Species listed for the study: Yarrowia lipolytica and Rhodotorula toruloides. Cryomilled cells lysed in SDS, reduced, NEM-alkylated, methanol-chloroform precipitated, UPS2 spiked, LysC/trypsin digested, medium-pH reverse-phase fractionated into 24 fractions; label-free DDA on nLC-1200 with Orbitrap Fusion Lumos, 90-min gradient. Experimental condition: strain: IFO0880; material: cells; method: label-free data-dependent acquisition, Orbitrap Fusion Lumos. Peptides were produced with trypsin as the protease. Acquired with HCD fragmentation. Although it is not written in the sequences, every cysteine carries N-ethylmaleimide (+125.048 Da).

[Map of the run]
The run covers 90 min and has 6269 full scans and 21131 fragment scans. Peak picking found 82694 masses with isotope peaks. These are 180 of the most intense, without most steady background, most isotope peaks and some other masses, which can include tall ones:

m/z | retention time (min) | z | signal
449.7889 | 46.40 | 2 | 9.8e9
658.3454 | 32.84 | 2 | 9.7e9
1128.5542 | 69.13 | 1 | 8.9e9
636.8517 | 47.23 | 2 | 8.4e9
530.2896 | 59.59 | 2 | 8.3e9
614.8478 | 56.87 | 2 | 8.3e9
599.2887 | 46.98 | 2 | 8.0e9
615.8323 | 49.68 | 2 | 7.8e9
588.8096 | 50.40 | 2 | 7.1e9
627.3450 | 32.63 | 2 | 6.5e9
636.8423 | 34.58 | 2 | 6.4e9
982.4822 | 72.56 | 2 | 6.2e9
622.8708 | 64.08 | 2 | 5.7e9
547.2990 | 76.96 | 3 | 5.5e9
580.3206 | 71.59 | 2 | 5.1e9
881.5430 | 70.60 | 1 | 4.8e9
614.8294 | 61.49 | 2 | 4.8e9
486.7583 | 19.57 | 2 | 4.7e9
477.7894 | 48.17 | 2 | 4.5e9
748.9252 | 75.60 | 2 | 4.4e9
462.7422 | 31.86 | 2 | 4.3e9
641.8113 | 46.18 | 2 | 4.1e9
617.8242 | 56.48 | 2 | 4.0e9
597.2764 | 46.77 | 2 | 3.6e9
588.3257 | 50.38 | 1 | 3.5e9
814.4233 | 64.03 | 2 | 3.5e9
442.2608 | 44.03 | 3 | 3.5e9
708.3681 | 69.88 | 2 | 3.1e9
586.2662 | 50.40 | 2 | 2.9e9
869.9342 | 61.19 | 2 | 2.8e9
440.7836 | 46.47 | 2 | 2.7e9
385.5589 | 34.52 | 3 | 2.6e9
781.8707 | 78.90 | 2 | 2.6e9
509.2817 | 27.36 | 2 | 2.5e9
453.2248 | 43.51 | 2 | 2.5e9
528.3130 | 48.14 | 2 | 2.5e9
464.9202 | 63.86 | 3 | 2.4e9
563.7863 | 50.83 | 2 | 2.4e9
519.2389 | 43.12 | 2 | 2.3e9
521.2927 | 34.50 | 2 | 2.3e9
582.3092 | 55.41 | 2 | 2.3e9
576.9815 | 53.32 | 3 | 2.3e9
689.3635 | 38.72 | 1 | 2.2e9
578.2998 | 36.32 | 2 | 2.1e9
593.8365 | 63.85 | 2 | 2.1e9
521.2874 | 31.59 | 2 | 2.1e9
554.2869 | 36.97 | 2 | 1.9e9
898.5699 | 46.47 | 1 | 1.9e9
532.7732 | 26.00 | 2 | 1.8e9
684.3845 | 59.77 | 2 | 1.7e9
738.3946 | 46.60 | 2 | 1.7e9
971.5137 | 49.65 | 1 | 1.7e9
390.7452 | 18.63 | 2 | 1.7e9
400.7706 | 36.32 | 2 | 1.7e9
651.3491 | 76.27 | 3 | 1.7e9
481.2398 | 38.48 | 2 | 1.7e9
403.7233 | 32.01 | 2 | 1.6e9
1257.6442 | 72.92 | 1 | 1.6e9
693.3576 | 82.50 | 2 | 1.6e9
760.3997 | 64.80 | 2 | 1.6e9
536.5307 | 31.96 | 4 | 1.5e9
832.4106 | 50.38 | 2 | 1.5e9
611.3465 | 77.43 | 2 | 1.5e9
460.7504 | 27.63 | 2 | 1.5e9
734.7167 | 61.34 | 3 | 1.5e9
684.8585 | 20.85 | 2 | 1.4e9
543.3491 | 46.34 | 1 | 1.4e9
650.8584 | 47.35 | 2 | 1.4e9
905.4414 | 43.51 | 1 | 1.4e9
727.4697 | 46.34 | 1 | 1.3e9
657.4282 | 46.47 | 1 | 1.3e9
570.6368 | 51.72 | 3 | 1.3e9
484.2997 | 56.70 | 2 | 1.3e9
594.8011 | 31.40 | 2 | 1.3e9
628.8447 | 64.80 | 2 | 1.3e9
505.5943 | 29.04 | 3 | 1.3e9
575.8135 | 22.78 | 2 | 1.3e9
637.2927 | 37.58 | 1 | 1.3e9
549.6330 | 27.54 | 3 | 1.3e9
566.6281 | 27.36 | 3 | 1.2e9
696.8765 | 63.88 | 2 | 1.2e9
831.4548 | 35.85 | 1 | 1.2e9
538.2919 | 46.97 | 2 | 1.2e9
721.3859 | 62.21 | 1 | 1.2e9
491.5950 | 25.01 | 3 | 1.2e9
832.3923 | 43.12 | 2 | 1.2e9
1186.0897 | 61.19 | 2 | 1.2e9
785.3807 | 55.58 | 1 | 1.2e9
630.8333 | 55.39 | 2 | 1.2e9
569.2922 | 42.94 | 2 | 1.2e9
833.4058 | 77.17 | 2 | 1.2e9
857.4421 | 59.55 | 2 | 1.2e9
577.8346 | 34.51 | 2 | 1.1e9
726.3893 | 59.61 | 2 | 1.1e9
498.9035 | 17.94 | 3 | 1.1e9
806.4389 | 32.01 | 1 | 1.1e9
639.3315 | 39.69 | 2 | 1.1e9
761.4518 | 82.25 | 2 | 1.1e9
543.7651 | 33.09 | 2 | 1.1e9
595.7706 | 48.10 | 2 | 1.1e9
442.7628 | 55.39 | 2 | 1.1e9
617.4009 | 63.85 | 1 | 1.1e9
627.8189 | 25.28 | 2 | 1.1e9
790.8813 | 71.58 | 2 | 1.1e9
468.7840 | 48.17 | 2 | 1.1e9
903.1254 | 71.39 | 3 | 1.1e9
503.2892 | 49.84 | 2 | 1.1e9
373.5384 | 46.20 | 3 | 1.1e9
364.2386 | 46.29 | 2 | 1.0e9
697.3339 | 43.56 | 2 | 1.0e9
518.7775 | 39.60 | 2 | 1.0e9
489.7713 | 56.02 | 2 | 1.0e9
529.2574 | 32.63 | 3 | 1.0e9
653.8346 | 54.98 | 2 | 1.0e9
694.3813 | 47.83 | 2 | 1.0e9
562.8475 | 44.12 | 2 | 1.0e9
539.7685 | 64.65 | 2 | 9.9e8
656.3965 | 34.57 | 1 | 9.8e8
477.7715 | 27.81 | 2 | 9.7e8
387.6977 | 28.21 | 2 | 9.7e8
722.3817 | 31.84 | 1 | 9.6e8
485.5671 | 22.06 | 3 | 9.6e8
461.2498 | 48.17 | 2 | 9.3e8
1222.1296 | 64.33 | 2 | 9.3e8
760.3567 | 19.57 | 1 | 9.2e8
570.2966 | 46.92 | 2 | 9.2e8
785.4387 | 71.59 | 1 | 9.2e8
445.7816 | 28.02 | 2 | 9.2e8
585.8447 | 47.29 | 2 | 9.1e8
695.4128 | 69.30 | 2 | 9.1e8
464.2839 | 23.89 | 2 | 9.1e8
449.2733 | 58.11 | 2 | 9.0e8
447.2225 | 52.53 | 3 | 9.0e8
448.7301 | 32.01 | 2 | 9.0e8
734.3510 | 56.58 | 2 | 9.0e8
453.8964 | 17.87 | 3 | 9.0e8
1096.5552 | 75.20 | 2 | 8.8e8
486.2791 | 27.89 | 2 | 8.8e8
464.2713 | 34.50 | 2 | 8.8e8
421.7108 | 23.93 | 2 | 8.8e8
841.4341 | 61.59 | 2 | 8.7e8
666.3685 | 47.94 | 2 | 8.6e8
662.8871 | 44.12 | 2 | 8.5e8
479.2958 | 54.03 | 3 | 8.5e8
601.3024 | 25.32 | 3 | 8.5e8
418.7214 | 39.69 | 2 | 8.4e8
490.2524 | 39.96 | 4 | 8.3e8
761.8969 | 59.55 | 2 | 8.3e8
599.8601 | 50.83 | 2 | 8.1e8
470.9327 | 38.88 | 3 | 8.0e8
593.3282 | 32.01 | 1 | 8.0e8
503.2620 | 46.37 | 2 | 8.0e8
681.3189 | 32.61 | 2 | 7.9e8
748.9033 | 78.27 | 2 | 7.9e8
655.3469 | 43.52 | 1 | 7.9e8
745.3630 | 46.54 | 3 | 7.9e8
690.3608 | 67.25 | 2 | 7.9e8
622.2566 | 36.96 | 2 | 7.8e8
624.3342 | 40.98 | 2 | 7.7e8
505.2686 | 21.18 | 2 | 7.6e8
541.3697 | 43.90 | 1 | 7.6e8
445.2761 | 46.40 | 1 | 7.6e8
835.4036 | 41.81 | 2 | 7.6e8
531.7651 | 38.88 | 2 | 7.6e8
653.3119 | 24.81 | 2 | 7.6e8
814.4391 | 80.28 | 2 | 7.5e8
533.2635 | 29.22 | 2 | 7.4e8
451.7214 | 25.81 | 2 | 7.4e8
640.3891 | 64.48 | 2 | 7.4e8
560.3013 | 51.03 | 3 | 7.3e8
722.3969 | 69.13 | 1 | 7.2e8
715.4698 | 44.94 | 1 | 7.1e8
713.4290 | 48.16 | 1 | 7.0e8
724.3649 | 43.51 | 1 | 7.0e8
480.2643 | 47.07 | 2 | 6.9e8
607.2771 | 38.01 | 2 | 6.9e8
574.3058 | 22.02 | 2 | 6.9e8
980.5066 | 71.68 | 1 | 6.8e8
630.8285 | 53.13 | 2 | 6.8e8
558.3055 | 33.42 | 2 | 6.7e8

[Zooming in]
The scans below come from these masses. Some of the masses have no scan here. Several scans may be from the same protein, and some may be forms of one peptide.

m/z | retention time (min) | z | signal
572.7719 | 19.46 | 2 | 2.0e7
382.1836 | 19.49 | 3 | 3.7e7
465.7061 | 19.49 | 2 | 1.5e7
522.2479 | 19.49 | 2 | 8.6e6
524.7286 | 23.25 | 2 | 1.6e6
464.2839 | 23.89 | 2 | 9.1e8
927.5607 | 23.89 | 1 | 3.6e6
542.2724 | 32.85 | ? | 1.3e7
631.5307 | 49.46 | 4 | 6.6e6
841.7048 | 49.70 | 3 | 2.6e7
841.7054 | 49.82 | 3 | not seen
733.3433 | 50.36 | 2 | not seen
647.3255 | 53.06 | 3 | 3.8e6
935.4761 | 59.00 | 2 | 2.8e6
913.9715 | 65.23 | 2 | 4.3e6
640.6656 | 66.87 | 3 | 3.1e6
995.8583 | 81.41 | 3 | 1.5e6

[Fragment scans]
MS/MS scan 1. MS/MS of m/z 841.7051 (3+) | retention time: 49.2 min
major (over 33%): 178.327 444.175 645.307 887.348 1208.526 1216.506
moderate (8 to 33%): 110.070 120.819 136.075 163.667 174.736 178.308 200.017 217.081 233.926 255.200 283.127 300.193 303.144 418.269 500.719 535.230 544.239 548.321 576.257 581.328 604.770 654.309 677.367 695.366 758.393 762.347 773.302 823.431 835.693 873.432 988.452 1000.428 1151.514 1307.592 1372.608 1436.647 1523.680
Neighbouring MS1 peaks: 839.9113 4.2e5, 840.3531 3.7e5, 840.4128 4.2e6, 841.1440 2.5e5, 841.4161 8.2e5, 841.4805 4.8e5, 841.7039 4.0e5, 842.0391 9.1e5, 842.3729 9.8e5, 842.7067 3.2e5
Interpretation: REDEENNLSEVGYDDIGGCRK
Posterior probability: 0.99
Source protein: RHTO0S01e14246g1_1 (RHTO0S_01e14246g, A0A061AEV6)
Annotation: 136.075 = immonium Y; 217.081 = internal-SE; 444.175 = b7^2; 500.719 = b8^2; 535.230 = b9-18^2; 544.239 = b9^2; 576.257 = y9^2; 604.770 = y10^2; 645.307 = y5; 654.309 = y11^2; 758.393 = y6; 762.347 = y13^2; 773.302 = b6; 835.693 = precursor-18^3; 873.432 = y7; 887.348 = b7; 988.452 = y8; 1000.428 = b8; 1151.514 = y9; 1208.526 = y10; 1216.506 = b10; 1307.592 = y11; 1372.608 = b12; 1436.647 = y12; 1523.680 = y13

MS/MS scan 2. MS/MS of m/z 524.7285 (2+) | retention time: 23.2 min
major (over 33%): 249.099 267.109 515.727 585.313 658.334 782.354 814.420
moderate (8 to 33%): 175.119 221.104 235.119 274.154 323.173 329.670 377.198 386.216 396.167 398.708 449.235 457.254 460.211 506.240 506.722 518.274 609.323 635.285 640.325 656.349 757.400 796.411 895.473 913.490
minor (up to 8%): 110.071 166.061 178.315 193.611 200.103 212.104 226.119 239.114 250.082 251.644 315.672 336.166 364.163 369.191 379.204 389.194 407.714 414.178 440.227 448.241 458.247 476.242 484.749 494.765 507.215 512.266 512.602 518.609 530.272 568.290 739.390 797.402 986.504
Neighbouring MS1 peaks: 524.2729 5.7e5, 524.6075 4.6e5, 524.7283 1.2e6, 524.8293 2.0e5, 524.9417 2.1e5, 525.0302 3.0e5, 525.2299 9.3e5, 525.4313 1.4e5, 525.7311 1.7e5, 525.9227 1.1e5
Interpretation: EHFEEAMR
Posterior probability: 0.99
Source protein: RHTO0S01e14246g1_1 (RHTO0S_01e14246g, A0A061AEV6)
Annotation: 110.071 = immonium H; 175.119 = y1; 239.114 = a2; 249.099 = b2-18; 267.109 = b2; 377.198 = y3; 396.167 = b3-18; 414.178 = b3; 460.211 = y7^2; 506.240 = y4; 515.727 = precursor-18^2; 635.285 = y5; 782.354 = y6

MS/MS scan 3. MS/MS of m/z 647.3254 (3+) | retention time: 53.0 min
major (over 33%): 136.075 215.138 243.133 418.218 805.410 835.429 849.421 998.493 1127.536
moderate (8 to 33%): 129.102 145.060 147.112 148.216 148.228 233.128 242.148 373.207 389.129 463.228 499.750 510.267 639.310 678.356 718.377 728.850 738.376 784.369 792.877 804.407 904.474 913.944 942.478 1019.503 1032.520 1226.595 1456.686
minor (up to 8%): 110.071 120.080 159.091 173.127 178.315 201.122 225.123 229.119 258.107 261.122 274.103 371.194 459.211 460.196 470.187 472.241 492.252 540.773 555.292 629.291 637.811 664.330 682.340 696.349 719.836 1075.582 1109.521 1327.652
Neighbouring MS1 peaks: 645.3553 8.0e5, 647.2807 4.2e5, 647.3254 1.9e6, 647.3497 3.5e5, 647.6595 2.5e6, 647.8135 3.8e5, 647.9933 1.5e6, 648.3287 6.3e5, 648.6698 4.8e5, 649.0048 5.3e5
Interpretation: IELQETVQ[+0.9840]YPVEHPEK
Posterior probability: 0.99
Source protein: RHTO0S01e14246g1_1 (RHTO0S_01e14246g, A0A061AEV6)
Annotation: 110.071 = immonium H; 129.102 = y1-18; 136.075 = immonium Y; 147.112 = y1; 173.127 = internal-TV-28; 201.122 = internal-TV; 215.138 = a2; 225.123 = b2-18; 229.119 = internal-VQ[+0.9840]; 233.128 = internal-YP-28; 242.148 = internal-LQ; 243.133 = b2; 258.107 = internal-QE; 261.122 = internal-YP; 371.194 = internal-ELQ; 373.207 = y3; 418.218 = y7^2; 459.211 = internal-ETVQ[+0.9840]; 463.228 = internal-PVEH; 472.241 = internal-LQET; 492.252 = y4-18; 499.750 = y8^2; 510.267 = y4; 639.310 = y5; 664.330 = y11^2; 696.349 = b6-18; 728.850 = y12^2; 738.376 = y6; 784.369 = y13-17^2; 792.877 = y13^2; 835.429 = y7; 849.421 = y14^2; 913.944 = y15^2; 942.478 = b8; 998.493 = y8; 1109.521 = y9-18; 1127.536 = y9; 1226.595 = y10; 1327.652 = y11; 1456.686 = y12

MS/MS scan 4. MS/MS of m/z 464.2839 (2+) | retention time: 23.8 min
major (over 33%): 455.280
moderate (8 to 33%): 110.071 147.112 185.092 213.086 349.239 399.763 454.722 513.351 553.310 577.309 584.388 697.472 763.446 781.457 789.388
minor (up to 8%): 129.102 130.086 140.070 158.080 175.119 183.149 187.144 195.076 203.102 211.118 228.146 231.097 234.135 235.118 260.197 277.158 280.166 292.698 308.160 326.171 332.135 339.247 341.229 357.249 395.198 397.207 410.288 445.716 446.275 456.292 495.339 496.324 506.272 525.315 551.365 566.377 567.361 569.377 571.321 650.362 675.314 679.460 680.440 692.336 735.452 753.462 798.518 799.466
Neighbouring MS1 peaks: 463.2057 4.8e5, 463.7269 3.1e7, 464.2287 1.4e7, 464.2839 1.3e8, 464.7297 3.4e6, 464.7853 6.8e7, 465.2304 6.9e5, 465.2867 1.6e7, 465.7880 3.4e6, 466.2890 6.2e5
Interpretation: ETLARPLK
Posterior probability: 0.99
Source protein: RHTO0S03e05490g1_1 (RHTO0S_03e05490g, A0A061AS41)
Annotation: 129.102 = y1-18; 130.086 = y1-17; 147.112 = y1; 203.102 = a2; 213.086 = b2-18; 228.146 = internal-AR; 231.097 = b2; 260.197 = y2; 277.158 = b5-18^2; 292.698 = y5^2; 326.171 = b3-18; 341.229 = internal-LAR; 349.239 = y6^2; 357.249 = y3; 397.207 = b4-18; 399.763 = y7^2; 455.280 = precursor-18^2; 495.339 = y4-18; 496.324 = y4-17; 513.351 = y4; 553.310 = b5-18; 567.361 = y5-17; 571.321 = b5; 584.388 = y5; 650.362 = b6-18; 680.440 = y6-17; 697.472 = y6; 753.462 = a7; 763.446 = b7-18; 781.457 = b7; 798.518 = y7

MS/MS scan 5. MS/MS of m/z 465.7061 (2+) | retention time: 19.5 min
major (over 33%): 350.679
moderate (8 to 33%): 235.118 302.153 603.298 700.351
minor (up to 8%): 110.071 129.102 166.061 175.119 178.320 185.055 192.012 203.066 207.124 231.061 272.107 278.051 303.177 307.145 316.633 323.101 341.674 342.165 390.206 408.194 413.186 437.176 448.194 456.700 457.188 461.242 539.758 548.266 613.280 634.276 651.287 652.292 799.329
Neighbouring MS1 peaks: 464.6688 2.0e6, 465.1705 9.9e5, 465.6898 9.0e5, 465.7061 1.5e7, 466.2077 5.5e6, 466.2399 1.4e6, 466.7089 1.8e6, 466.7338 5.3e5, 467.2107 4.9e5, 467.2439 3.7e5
Interpretation: DDPHYQR
Posterior probability: 0.98
Source protein: Peptide transporter MTD1 (FGENESH: predicted gene_10.32, A0A0K3CI67)
Annotation: 110.071 = immonium H; 175.119 = y1; 203.066 = a2; 207.124 = internal-PH-28; 231.061 = b2; 235.118 = internal-PH; 302.153 = y4^2; 303.177 = y2; 342.165 = y5-17^2; 350.679 = y5^2; 408.194 = y6^2; 456.700 = precursor-18^2; 457.188 = precursor-17^2; 603.298 = y4; 700.351 = y5

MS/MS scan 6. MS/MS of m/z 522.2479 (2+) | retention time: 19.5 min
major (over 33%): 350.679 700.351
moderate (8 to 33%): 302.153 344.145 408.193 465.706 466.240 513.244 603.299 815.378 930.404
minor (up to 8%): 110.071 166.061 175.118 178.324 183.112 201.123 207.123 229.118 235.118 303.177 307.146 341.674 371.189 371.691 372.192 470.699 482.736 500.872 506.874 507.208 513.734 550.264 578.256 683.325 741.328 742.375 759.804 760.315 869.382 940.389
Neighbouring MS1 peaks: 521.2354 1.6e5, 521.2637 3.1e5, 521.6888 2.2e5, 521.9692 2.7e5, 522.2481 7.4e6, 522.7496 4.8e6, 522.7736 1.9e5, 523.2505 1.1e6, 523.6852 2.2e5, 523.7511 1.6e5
Relative to scan 5, this peptide measures about 113.08 Da heavier. The two peak together, so the shorter may have broken off the longer in the ion source. The peaks in common include scan 5's y1, y2, y4, y4^2, y5, y5^2 and y6^2. Moved by the same mass: that scan's b2 to 344.145 (b3 here).
Interpretation: LDDPHYQR
Posterior probability: 0.99
Source protein: Peptide transporter MTD1 (FGENESH: predicted gene_10.32, A0A0K3CI67)
Annotation: 110.071 = immonium H; 175.118 = y1; 201.123 = a2; 207.123 = internal-PH-28; 229.118 = b2; 235.118 = internal-PH; 302.153 = y4^2; 303.177 = y2; 344.145 = b3; 350.679 = y5^2; 408.193 = y6^2; 465.706 = y7^2; 466.240 = y3; 513.244 = precursor-18^2; 513.734 = precursor-17^2; 550.264 = a5; 578.256 = b5; 603.299 = y4; 683.325 = y5-17; 700.351 = y5; 815.378 = y6; 869.382 = b7; 930.404 = y7

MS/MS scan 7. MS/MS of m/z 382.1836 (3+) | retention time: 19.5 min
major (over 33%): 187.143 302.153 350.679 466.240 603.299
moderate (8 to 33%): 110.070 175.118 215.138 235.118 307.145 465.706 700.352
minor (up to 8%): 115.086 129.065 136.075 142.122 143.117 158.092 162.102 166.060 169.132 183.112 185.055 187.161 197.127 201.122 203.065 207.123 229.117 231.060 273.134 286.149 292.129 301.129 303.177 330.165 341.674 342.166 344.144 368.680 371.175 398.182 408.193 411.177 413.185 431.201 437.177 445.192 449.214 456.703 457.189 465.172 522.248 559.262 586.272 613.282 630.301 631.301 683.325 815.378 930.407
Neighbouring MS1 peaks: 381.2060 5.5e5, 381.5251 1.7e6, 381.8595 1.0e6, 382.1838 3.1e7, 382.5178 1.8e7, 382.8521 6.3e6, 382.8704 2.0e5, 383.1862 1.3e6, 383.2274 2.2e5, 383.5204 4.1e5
Compared with scan 6, the neutral mass is about 101.05 Da heavier. The two peak together, so the shorter may have broken off the longer in the ion source. The peaks in common include that scan's y4, y4^2, y5, y5^2, y6, y6^2, y7 and y7^2. Shifted by that mass: scan 6's b2 to 330.165 (b3 here), b3 to 445.192 (b4 here).
Interpretation: TLDDPHYQR
Posterior probability: 0.99
Source protein: Peptide transporter MTD1 (FGENESH: predicted gene_10.32, A0A0K3CI67)
Annotation: 110.070 = immonium H; 136.075 = immonium Y; 158.092 = y1-17; 175.118 = y1; 187.143 = a2; 197.127 = b2-18; 201.122 = internal-LD-28; 203.065 = internal-DD-28; 207.123 = internal-PH-28; 215.138 = b2; 229.117 = internal-LD; 231.060 = internal-DD; 235.118 = internal-PH; 273.134 = internal-HY-28; 286.149 = y2-17; 292.129 = internal-YQ; 301.129 = internal-HY; 302.153 = y4^2; 303.177 = y2; 330.165 = b3; 342.166 = y5-17^2; 344.144 = internal-LDD; 350.679 = y5^2; 398.182 = internal-PHY; 408.193 = y6^2; 445.192 = b4; 449.214 = y3-17; 456.703 = y7-18^2; 457.189 = y7-17^2; 465.172 = internal-DDPH; 465.706 = y7^2; 466.240 = y3; 522.248 = y8^2; 586.272 = y4-17; 603.299 = y4; 683.325 = y5-17; 700.352 = y5; 815.378 = y6; 930.407 = y7

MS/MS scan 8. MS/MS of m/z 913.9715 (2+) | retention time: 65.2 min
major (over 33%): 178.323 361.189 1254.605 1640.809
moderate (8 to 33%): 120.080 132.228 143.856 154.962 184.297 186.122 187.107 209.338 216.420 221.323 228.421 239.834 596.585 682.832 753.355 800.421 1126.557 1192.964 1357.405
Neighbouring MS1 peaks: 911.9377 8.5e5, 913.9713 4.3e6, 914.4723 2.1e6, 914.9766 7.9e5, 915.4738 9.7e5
Interpretation: NVFVIGATNRPDQIDPA
Posterior probability: 0.70
Source protein: RHTO0S01e14246g1_1 (RHTO0S_01e14246g, A0A061AEV6), if the peptide is right
Annotation: 120.080 = immonium F; 186.122 = a2; 187.107 = y2; 361.189 = b3; 1126.557 = y10; 1254.605 = y12; 1640.809 = b15

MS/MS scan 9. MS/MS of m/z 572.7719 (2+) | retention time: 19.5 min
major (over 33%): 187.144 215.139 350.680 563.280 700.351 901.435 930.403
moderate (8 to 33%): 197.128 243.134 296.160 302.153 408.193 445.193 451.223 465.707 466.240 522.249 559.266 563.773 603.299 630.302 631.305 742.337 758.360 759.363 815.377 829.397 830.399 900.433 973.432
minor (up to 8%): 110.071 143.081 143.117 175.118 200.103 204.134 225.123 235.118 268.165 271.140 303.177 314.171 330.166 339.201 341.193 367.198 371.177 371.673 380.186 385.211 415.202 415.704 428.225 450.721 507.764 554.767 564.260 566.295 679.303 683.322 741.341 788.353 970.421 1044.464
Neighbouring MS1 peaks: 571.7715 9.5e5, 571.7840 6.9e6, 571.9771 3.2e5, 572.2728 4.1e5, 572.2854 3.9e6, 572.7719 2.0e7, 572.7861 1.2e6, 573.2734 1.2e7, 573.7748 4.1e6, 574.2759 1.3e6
Same neutral mass as scan 7, in a different charge state and at about the same time. Shared peaks include scan 7's y4^2, y5, y5^2, y6, y6^2, y7, y7^2 and y8^2.
Interpretation: TLDDPHYQR
Posterior probability: 0.99
Source protein: Peptide transporter MTD1 (FGENESH: predicted gene_10.32, A0A0K3CI67)
Annotation: 110.071 = immonium H; 175.118 = y1; 187.144 = a2; 197.128 = b2-18; 215.139 = b2; 235.118 = internal-PH; 302.153 = y4^2; 303.177 = y2; 330.166 = b3; 350.680 = y5^2; 408.193 = y6^2; 445.193 = b4; 465.707 = y7^2; 466.240 = y3; 522.249 = y8^2; 564.260 = precursor-17^2; 603.299 = y4; 679.303 = b6; 683.322 = y5-17; 700.351 = y5; 815.377 = y6; 930.403 = y7; 970.421 = b8
Probable second peptide in the scan: EIAAQAMSHGK, charge 2, m/z 571.78; its peaks: 204.134 = y2; 243.134 = b2; 314.171 = b3; 341.193 = y3; 385.211 = b4; 428.225 = y4; 559.266 = y5; 630.302 = y6; 758.360 = y7; 829.397 = y8; 900.433 = y9

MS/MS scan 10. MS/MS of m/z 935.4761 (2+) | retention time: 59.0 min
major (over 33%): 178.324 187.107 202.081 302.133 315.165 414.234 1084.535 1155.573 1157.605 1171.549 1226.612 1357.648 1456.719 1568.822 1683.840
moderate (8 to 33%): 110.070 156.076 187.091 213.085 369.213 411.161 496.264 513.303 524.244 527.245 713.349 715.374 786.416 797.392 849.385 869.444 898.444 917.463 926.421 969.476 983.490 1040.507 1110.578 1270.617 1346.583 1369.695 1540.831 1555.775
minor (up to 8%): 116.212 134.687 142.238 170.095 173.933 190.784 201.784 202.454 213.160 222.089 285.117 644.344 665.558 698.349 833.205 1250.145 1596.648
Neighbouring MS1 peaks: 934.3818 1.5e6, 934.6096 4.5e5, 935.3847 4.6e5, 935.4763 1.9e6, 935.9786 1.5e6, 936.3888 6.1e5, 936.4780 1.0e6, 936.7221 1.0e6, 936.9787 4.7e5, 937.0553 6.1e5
Interpretation: SNIVVMAATNRPNSIDPA
Posterior probability: 0.99
Source protein: RHTO0S01e14246g1_1 (RHTO0S_01e14246g, A0A061AEV6)
Annotation: 187.107 = y2; 202.081 = b2; 213.085 = internal-DP; 213.160 = internal-IV; 302.133 = y3; 315.165 = b3; 414.234 = b4; 513.303 = b5; 527.245 = internal-PNSID; 644.344 = b6; 698.349 = b7-17; 713.349 = y7; 715.374 = b7; 786.416 = b8; 869.444 = y8; 983.490 = y9; 1084.535 = y10; 1155.573 = y11; 1157.605 = b11; 1226.612 = y12; 1357.648 = y13; 1456.719 = y14; 1540.831 = a15; 1555.775 = y15; 1568.822 = b15; 1683.840 = b16

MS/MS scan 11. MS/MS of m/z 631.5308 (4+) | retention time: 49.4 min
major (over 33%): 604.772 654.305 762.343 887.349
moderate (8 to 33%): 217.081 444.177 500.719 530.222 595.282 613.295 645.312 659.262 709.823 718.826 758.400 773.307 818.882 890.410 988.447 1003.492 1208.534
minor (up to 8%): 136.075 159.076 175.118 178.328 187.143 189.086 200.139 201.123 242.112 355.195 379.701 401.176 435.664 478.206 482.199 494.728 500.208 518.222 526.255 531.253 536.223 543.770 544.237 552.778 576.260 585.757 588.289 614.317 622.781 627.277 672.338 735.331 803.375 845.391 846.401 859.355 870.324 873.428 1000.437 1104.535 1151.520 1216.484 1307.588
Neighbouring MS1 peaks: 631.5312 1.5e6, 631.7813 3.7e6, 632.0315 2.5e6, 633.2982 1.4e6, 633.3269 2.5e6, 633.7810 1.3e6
Same neutral mass as scan 1, at another charge and at about the same time. Shared peaks include scan 1's y8, y9, y9^2, y10, y10^2, y11, y11^2 and y13^2.
Interpretation: REDEENNLSEVGYDDIGGCRK
Posterior probability: 0.99
Source protein: RHTO0S01e14246g1_1 (RHTO0S_01e14246g, A0A061AEV6)
Annotation: 136.075 = immonium Y; 189.086 = internal-SE-28; 201.123 = internal-LS; 217.081 = internal-SE; 379.701 = y6^2; 401.176 = b3; 435.664 = b7-17^2; 444.177 = b7^2; 494.728 = y8^2; 500.719 = b8^2; 530.222 = b4; 544.237 = b9^2; 576.260 = y9^2; 588.289 = y4; 604.772 = y10^2; 627.277 = precursor-17^4; 645.312 = y5; 654.305 = y11^2; 659.262 = b5; 709.823 = y12-18^2; 718.826 = y12^2; 758.400 = y6; 762.343 = y13^2; 773.307 = b6; 818.882 = y14^2; 859.355 = a7; 870.324 = b7-17; 873.428 = y7; 887.349 = b7; 988.447 = y8; 1000.437 = b8; 1151.520 = y9; 1208.534 = y10; 1307.588 = y11

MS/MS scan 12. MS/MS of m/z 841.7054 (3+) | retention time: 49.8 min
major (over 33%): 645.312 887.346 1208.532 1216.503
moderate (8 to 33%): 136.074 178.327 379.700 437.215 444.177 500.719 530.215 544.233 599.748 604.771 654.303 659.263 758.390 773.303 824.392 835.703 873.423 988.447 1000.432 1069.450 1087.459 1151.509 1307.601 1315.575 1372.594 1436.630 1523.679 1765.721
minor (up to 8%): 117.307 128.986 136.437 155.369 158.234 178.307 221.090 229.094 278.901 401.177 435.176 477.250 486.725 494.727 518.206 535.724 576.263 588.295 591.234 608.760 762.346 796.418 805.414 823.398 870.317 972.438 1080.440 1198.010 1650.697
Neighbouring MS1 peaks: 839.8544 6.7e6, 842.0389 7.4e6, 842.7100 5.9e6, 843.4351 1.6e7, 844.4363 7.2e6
The same neutral mass as scan 11, in a different charge state and at about the same time. Recurring here: scan 11's y8^2, y9, y9^2, y10, y10^2, y11, y11^2 and y13^2.
Interpretation: REDEENNLSEVGYDDIGGCRK
Posterior probability: 0.99
Source protein: RHTO0S01e14246g1_1 (RHTO0S_01e14246g, A0A061AEV6)
Annotation: 136.074 = immonium Y; 221.090 = internal-GY; 229.094 = internal-NN; 379.700 = y6^2; 401.177 = b3; 435.176 = b7-18^2; 437.215 = y7^2; 444.177 = b7^2; 494.727 = y8^2; 500.719 = b8^2; 530.215 = b4; 535.724 = b9-17^2; 544.233 = b9^2; 576.263 = y9^2; 588.295 = y4; 599.748 = b10-18^2; 604.771 = y10^2; 608.760 = b10^2; 645.312 = y5; 654.303 = y11^2; 659.263 = b5; 758.390 = y6; 762.346 = y13^2; 773.303 = b6; 835.703 = precursor-18^3; 870.317 = b7-17; 873.423 = y7; 887.346 = b7; 972.438 = a8; 988.447 = y8; 1000.432 = b8; 1069.450 = b9-18; 1087.459 = b9; 1151.509 = y9; 1208.532 = y10; 1216.503 = b10; 1307.601 = y11; 1315.575 = b11; 1372.594 = b12; 1436.630 = y12; 1523.679 = y13; 1650.697 = b14; 1765.721 = b15

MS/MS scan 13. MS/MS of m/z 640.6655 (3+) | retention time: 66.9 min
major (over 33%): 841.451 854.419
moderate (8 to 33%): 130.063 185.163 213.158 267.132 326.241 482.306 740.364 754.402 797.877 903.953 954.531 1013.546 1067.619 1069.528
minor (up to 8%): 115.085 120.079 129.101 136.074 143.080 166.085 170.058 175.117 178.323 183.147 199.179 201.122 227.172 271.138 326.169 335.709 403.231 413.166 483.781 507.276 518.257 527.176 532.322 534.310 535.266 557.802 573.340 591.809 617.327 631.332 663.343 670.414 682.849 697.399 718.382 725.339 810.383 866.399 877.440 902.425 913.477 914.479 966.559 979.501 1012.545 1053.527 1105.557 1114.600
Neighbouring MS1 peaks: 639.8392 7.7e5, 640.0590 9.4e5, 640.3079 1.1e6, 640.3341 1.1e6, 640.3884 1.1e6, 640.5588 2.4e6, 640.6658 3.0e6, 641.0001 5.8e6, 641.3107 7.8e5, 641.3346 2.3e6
Interpretation: LVLDDRPTEYGEPFLR
Posterior probability: 0.98
Source protein: Para-aminobenzoate synthase, subunit I (FGENESH: predicted gene_2.497, A0A0K3C9Y7)
Annotation: 120.079 = immonium F; 136.074 = immonium Y; 175.117 = y1; 185.163 = a2; 213.158 = b2; 326.241 = b3; 532.322 = y4; 682.849 = y11^2; 718.382 = y6; 740.364 = y12^2; 797.877 = y13^2; 854.419 = y14^2; 903.953 = y15^2

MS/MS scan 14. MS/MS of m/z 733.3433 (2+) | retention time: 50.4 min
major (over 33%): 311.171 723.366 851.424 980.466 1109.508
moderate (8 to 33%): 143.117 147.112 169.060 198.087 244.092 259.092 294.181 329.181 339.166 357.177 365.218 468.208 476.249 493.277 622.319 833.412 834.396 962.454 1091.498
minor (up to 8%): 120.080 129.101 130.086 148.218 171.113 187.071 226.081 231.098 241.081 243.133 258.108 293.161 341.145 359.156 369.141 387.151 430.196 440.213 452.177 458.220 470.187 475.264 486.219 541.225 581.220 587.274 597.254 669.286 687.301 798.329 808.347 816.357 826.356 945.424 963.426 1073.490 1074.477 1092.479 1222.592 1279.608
Interpretation: EGGIEEQTEQAFK
Posterior probability: 0.99
Source protein: RHTO0S09e04808g1_1 (RHTO0S_09e04808g, A0A061B9C0)
Annotation: 120.080 = immonium F; 129.101 = y1-18; 130.086 = y1-17; 143.117 = internal-GI-28; 147.112 = y1; 169.060 = b2-18; 171.113 = internal-GI; 187.071 = b2; 226.081 = b3-18; 231.098 = internal-TE; 241.081 = internal-EE-18; 243.133 = internal-IE; 244.092 = b3; 258.108 = internal-EQ; 259.092 = internal-EE; 294.181 = y2; 329.181 = a4; 339.166 = b4-18; 341.145 = internal-EQT-18; 357.177 = b4; 359.156 = internal-EQT; 365.218 = y3; 369.141 = internal-EEQ-18; 387.151 = internal-EEQ; 430.196 = internal-TEQA; 458.220 = a5; 468.208 = b5-18; 475.264 = y4-18; 476.249 = y4-17; 486.219 = b5; 493.277 = y4; 597.254 = b6-18; 622.319 = y5; 723.366 = y6; 826.356 = b8-18; 833.412 = y7-18; 834.396 = y7-17; 851.424 = y7; 962.454 = y8-18; 980.466 = y8; 1091.498 = y9-18; 1092.479 = y9-17; 1109.508 = y9; 1222.592 = y10; 1279.608 = y11

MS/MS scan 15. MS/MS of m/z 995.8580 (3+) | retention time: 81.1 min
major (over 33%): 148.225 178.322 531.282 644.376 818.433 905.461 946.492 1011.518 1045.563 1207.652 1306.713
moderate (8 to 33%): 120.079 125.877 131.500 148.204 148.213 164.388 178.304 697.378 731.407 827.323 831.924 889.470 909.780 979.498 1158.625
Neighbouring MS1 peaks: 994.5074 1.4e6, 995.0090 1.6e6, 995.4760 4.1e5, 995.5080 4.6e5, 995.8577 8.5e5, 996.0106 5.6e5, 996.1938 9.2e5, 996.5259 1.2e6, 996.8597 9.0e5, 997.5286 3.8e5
Interpretation: VVVGAHIDGYPVVSGETFIVGASSPITGTR
Posterior probability: 0.90
Source protein: RHTO0S03e05490g1_1 (RHTO0S_03e05490g, A0A061AS41)
Annotation: 120.079 = immonium F; 644.376 = y6; 697.378 = b14^2; 731.407 = y7; 818.433 = y8; 831.924 = b17-18^2; 889.470 = y9; 905.461 = b18-18^2; 946.492 = y10; 979.498 = y20-17^2; 1011.518 = b10; 1045.563 = y11; 1158.625 = y12; 1207.652 = b12; 1306.713 = b13

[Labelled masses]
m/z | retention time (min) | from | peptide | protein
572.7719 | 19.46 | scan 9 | TLDDPHYQR | Peptide transporter MTD1 (A0A0K3CI67)
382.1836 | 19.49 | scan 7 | TLDDPHYQR | Peptide transporter MTD1 (A0A0K3CI67)
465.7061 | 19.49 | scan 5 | DDPHYQR | Peptide transporter MTD1 (A0A0K3CI67)
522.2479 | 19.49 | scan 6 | LDDPHYQR | Peptide transporter MTD1 (A0A0K3CI67)
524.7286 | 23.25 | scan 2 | EHFEEAMR | RHTO0S01e14246g1_1 (A0A061AEV6)
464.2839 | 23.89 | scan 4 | ETLARPLK | RHTO0S03e05490g1_1 (A0A061AS41)
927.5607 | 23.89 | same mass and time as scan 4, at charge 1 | ETLARPLK | RHTO0S03e05490g1_1 (A0A061AS41)
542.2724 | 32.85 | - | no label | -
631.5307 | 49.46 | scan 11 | REDEENNLSEVGYDDIGGCRK | RHTO0S01e14246g1_1 (A0A061AEV6)
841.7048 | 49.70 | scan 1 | REDEENNLSEVGYDDIGGCRK | RHTO0S01e14246g1_1 (A0A061AEV6)
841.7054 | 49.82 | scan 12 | REDEENNLSEVGYDDIGGCRK | RHTO0S01e14246g1_1 (A0A061AEV6)
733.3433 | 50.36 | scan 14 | EGGIEEQTEQAFK | RHTO0S09e04808g1_1 (A0A061B9C0)
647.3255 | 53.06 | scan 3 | IELQETVQ[+0.9840]YPVEHPEK | RHTO0S01e14246g1_1 (A0A061AEV6)
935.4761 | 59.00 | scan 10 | SNIVVMAATNRPNSIDPA | RHTO0S01e14246g1_1 (A0A061AEV6)
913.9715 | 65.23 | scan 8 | NVFVIGATNRPDQIDPA (uncertain) | RHTO0S01e14246g1_1 (A0A061AEV6), if the peptide is right
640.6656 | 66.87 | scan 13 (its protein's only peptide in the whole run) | LVLDDRPTEYGEPFLR | Para-aminobenzoate synthase, subunit I (A0A0K3C9Y7) (rests on one peptide)
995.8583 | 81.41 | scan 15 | VVVGAHIDGYPVVSGETFIVGASSPITGTR | RHTO0S03e05490g1_1 (A0A061AS41)

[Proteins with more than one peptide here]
- Scans 1, 2, 3, 10, 11 and 12: 4 peptides of RHTO0S01e14246g1_1 (RHTO0S_01e14246g, A0A061AEV6). These scans cover residues 193-213, 341-358, 489-504 and 753-760 of its 823 residues. Scan 8 may belong here too.
- Scans 4 and 15: 2 peptides of RHTO0S03e05490g1_1 (RHTO0S_03e05490g, A0A061AS41). These scans cover residues 112-141 and 364-371 of its 383 residues.
- Scans 5, 6, 7 and 9: 3 peptides of Peptide transporter MTD1 (FGENESH: predicted gene_10.32, A0A0K3CI67). These scans cover residues 450-458 of its 775 residues.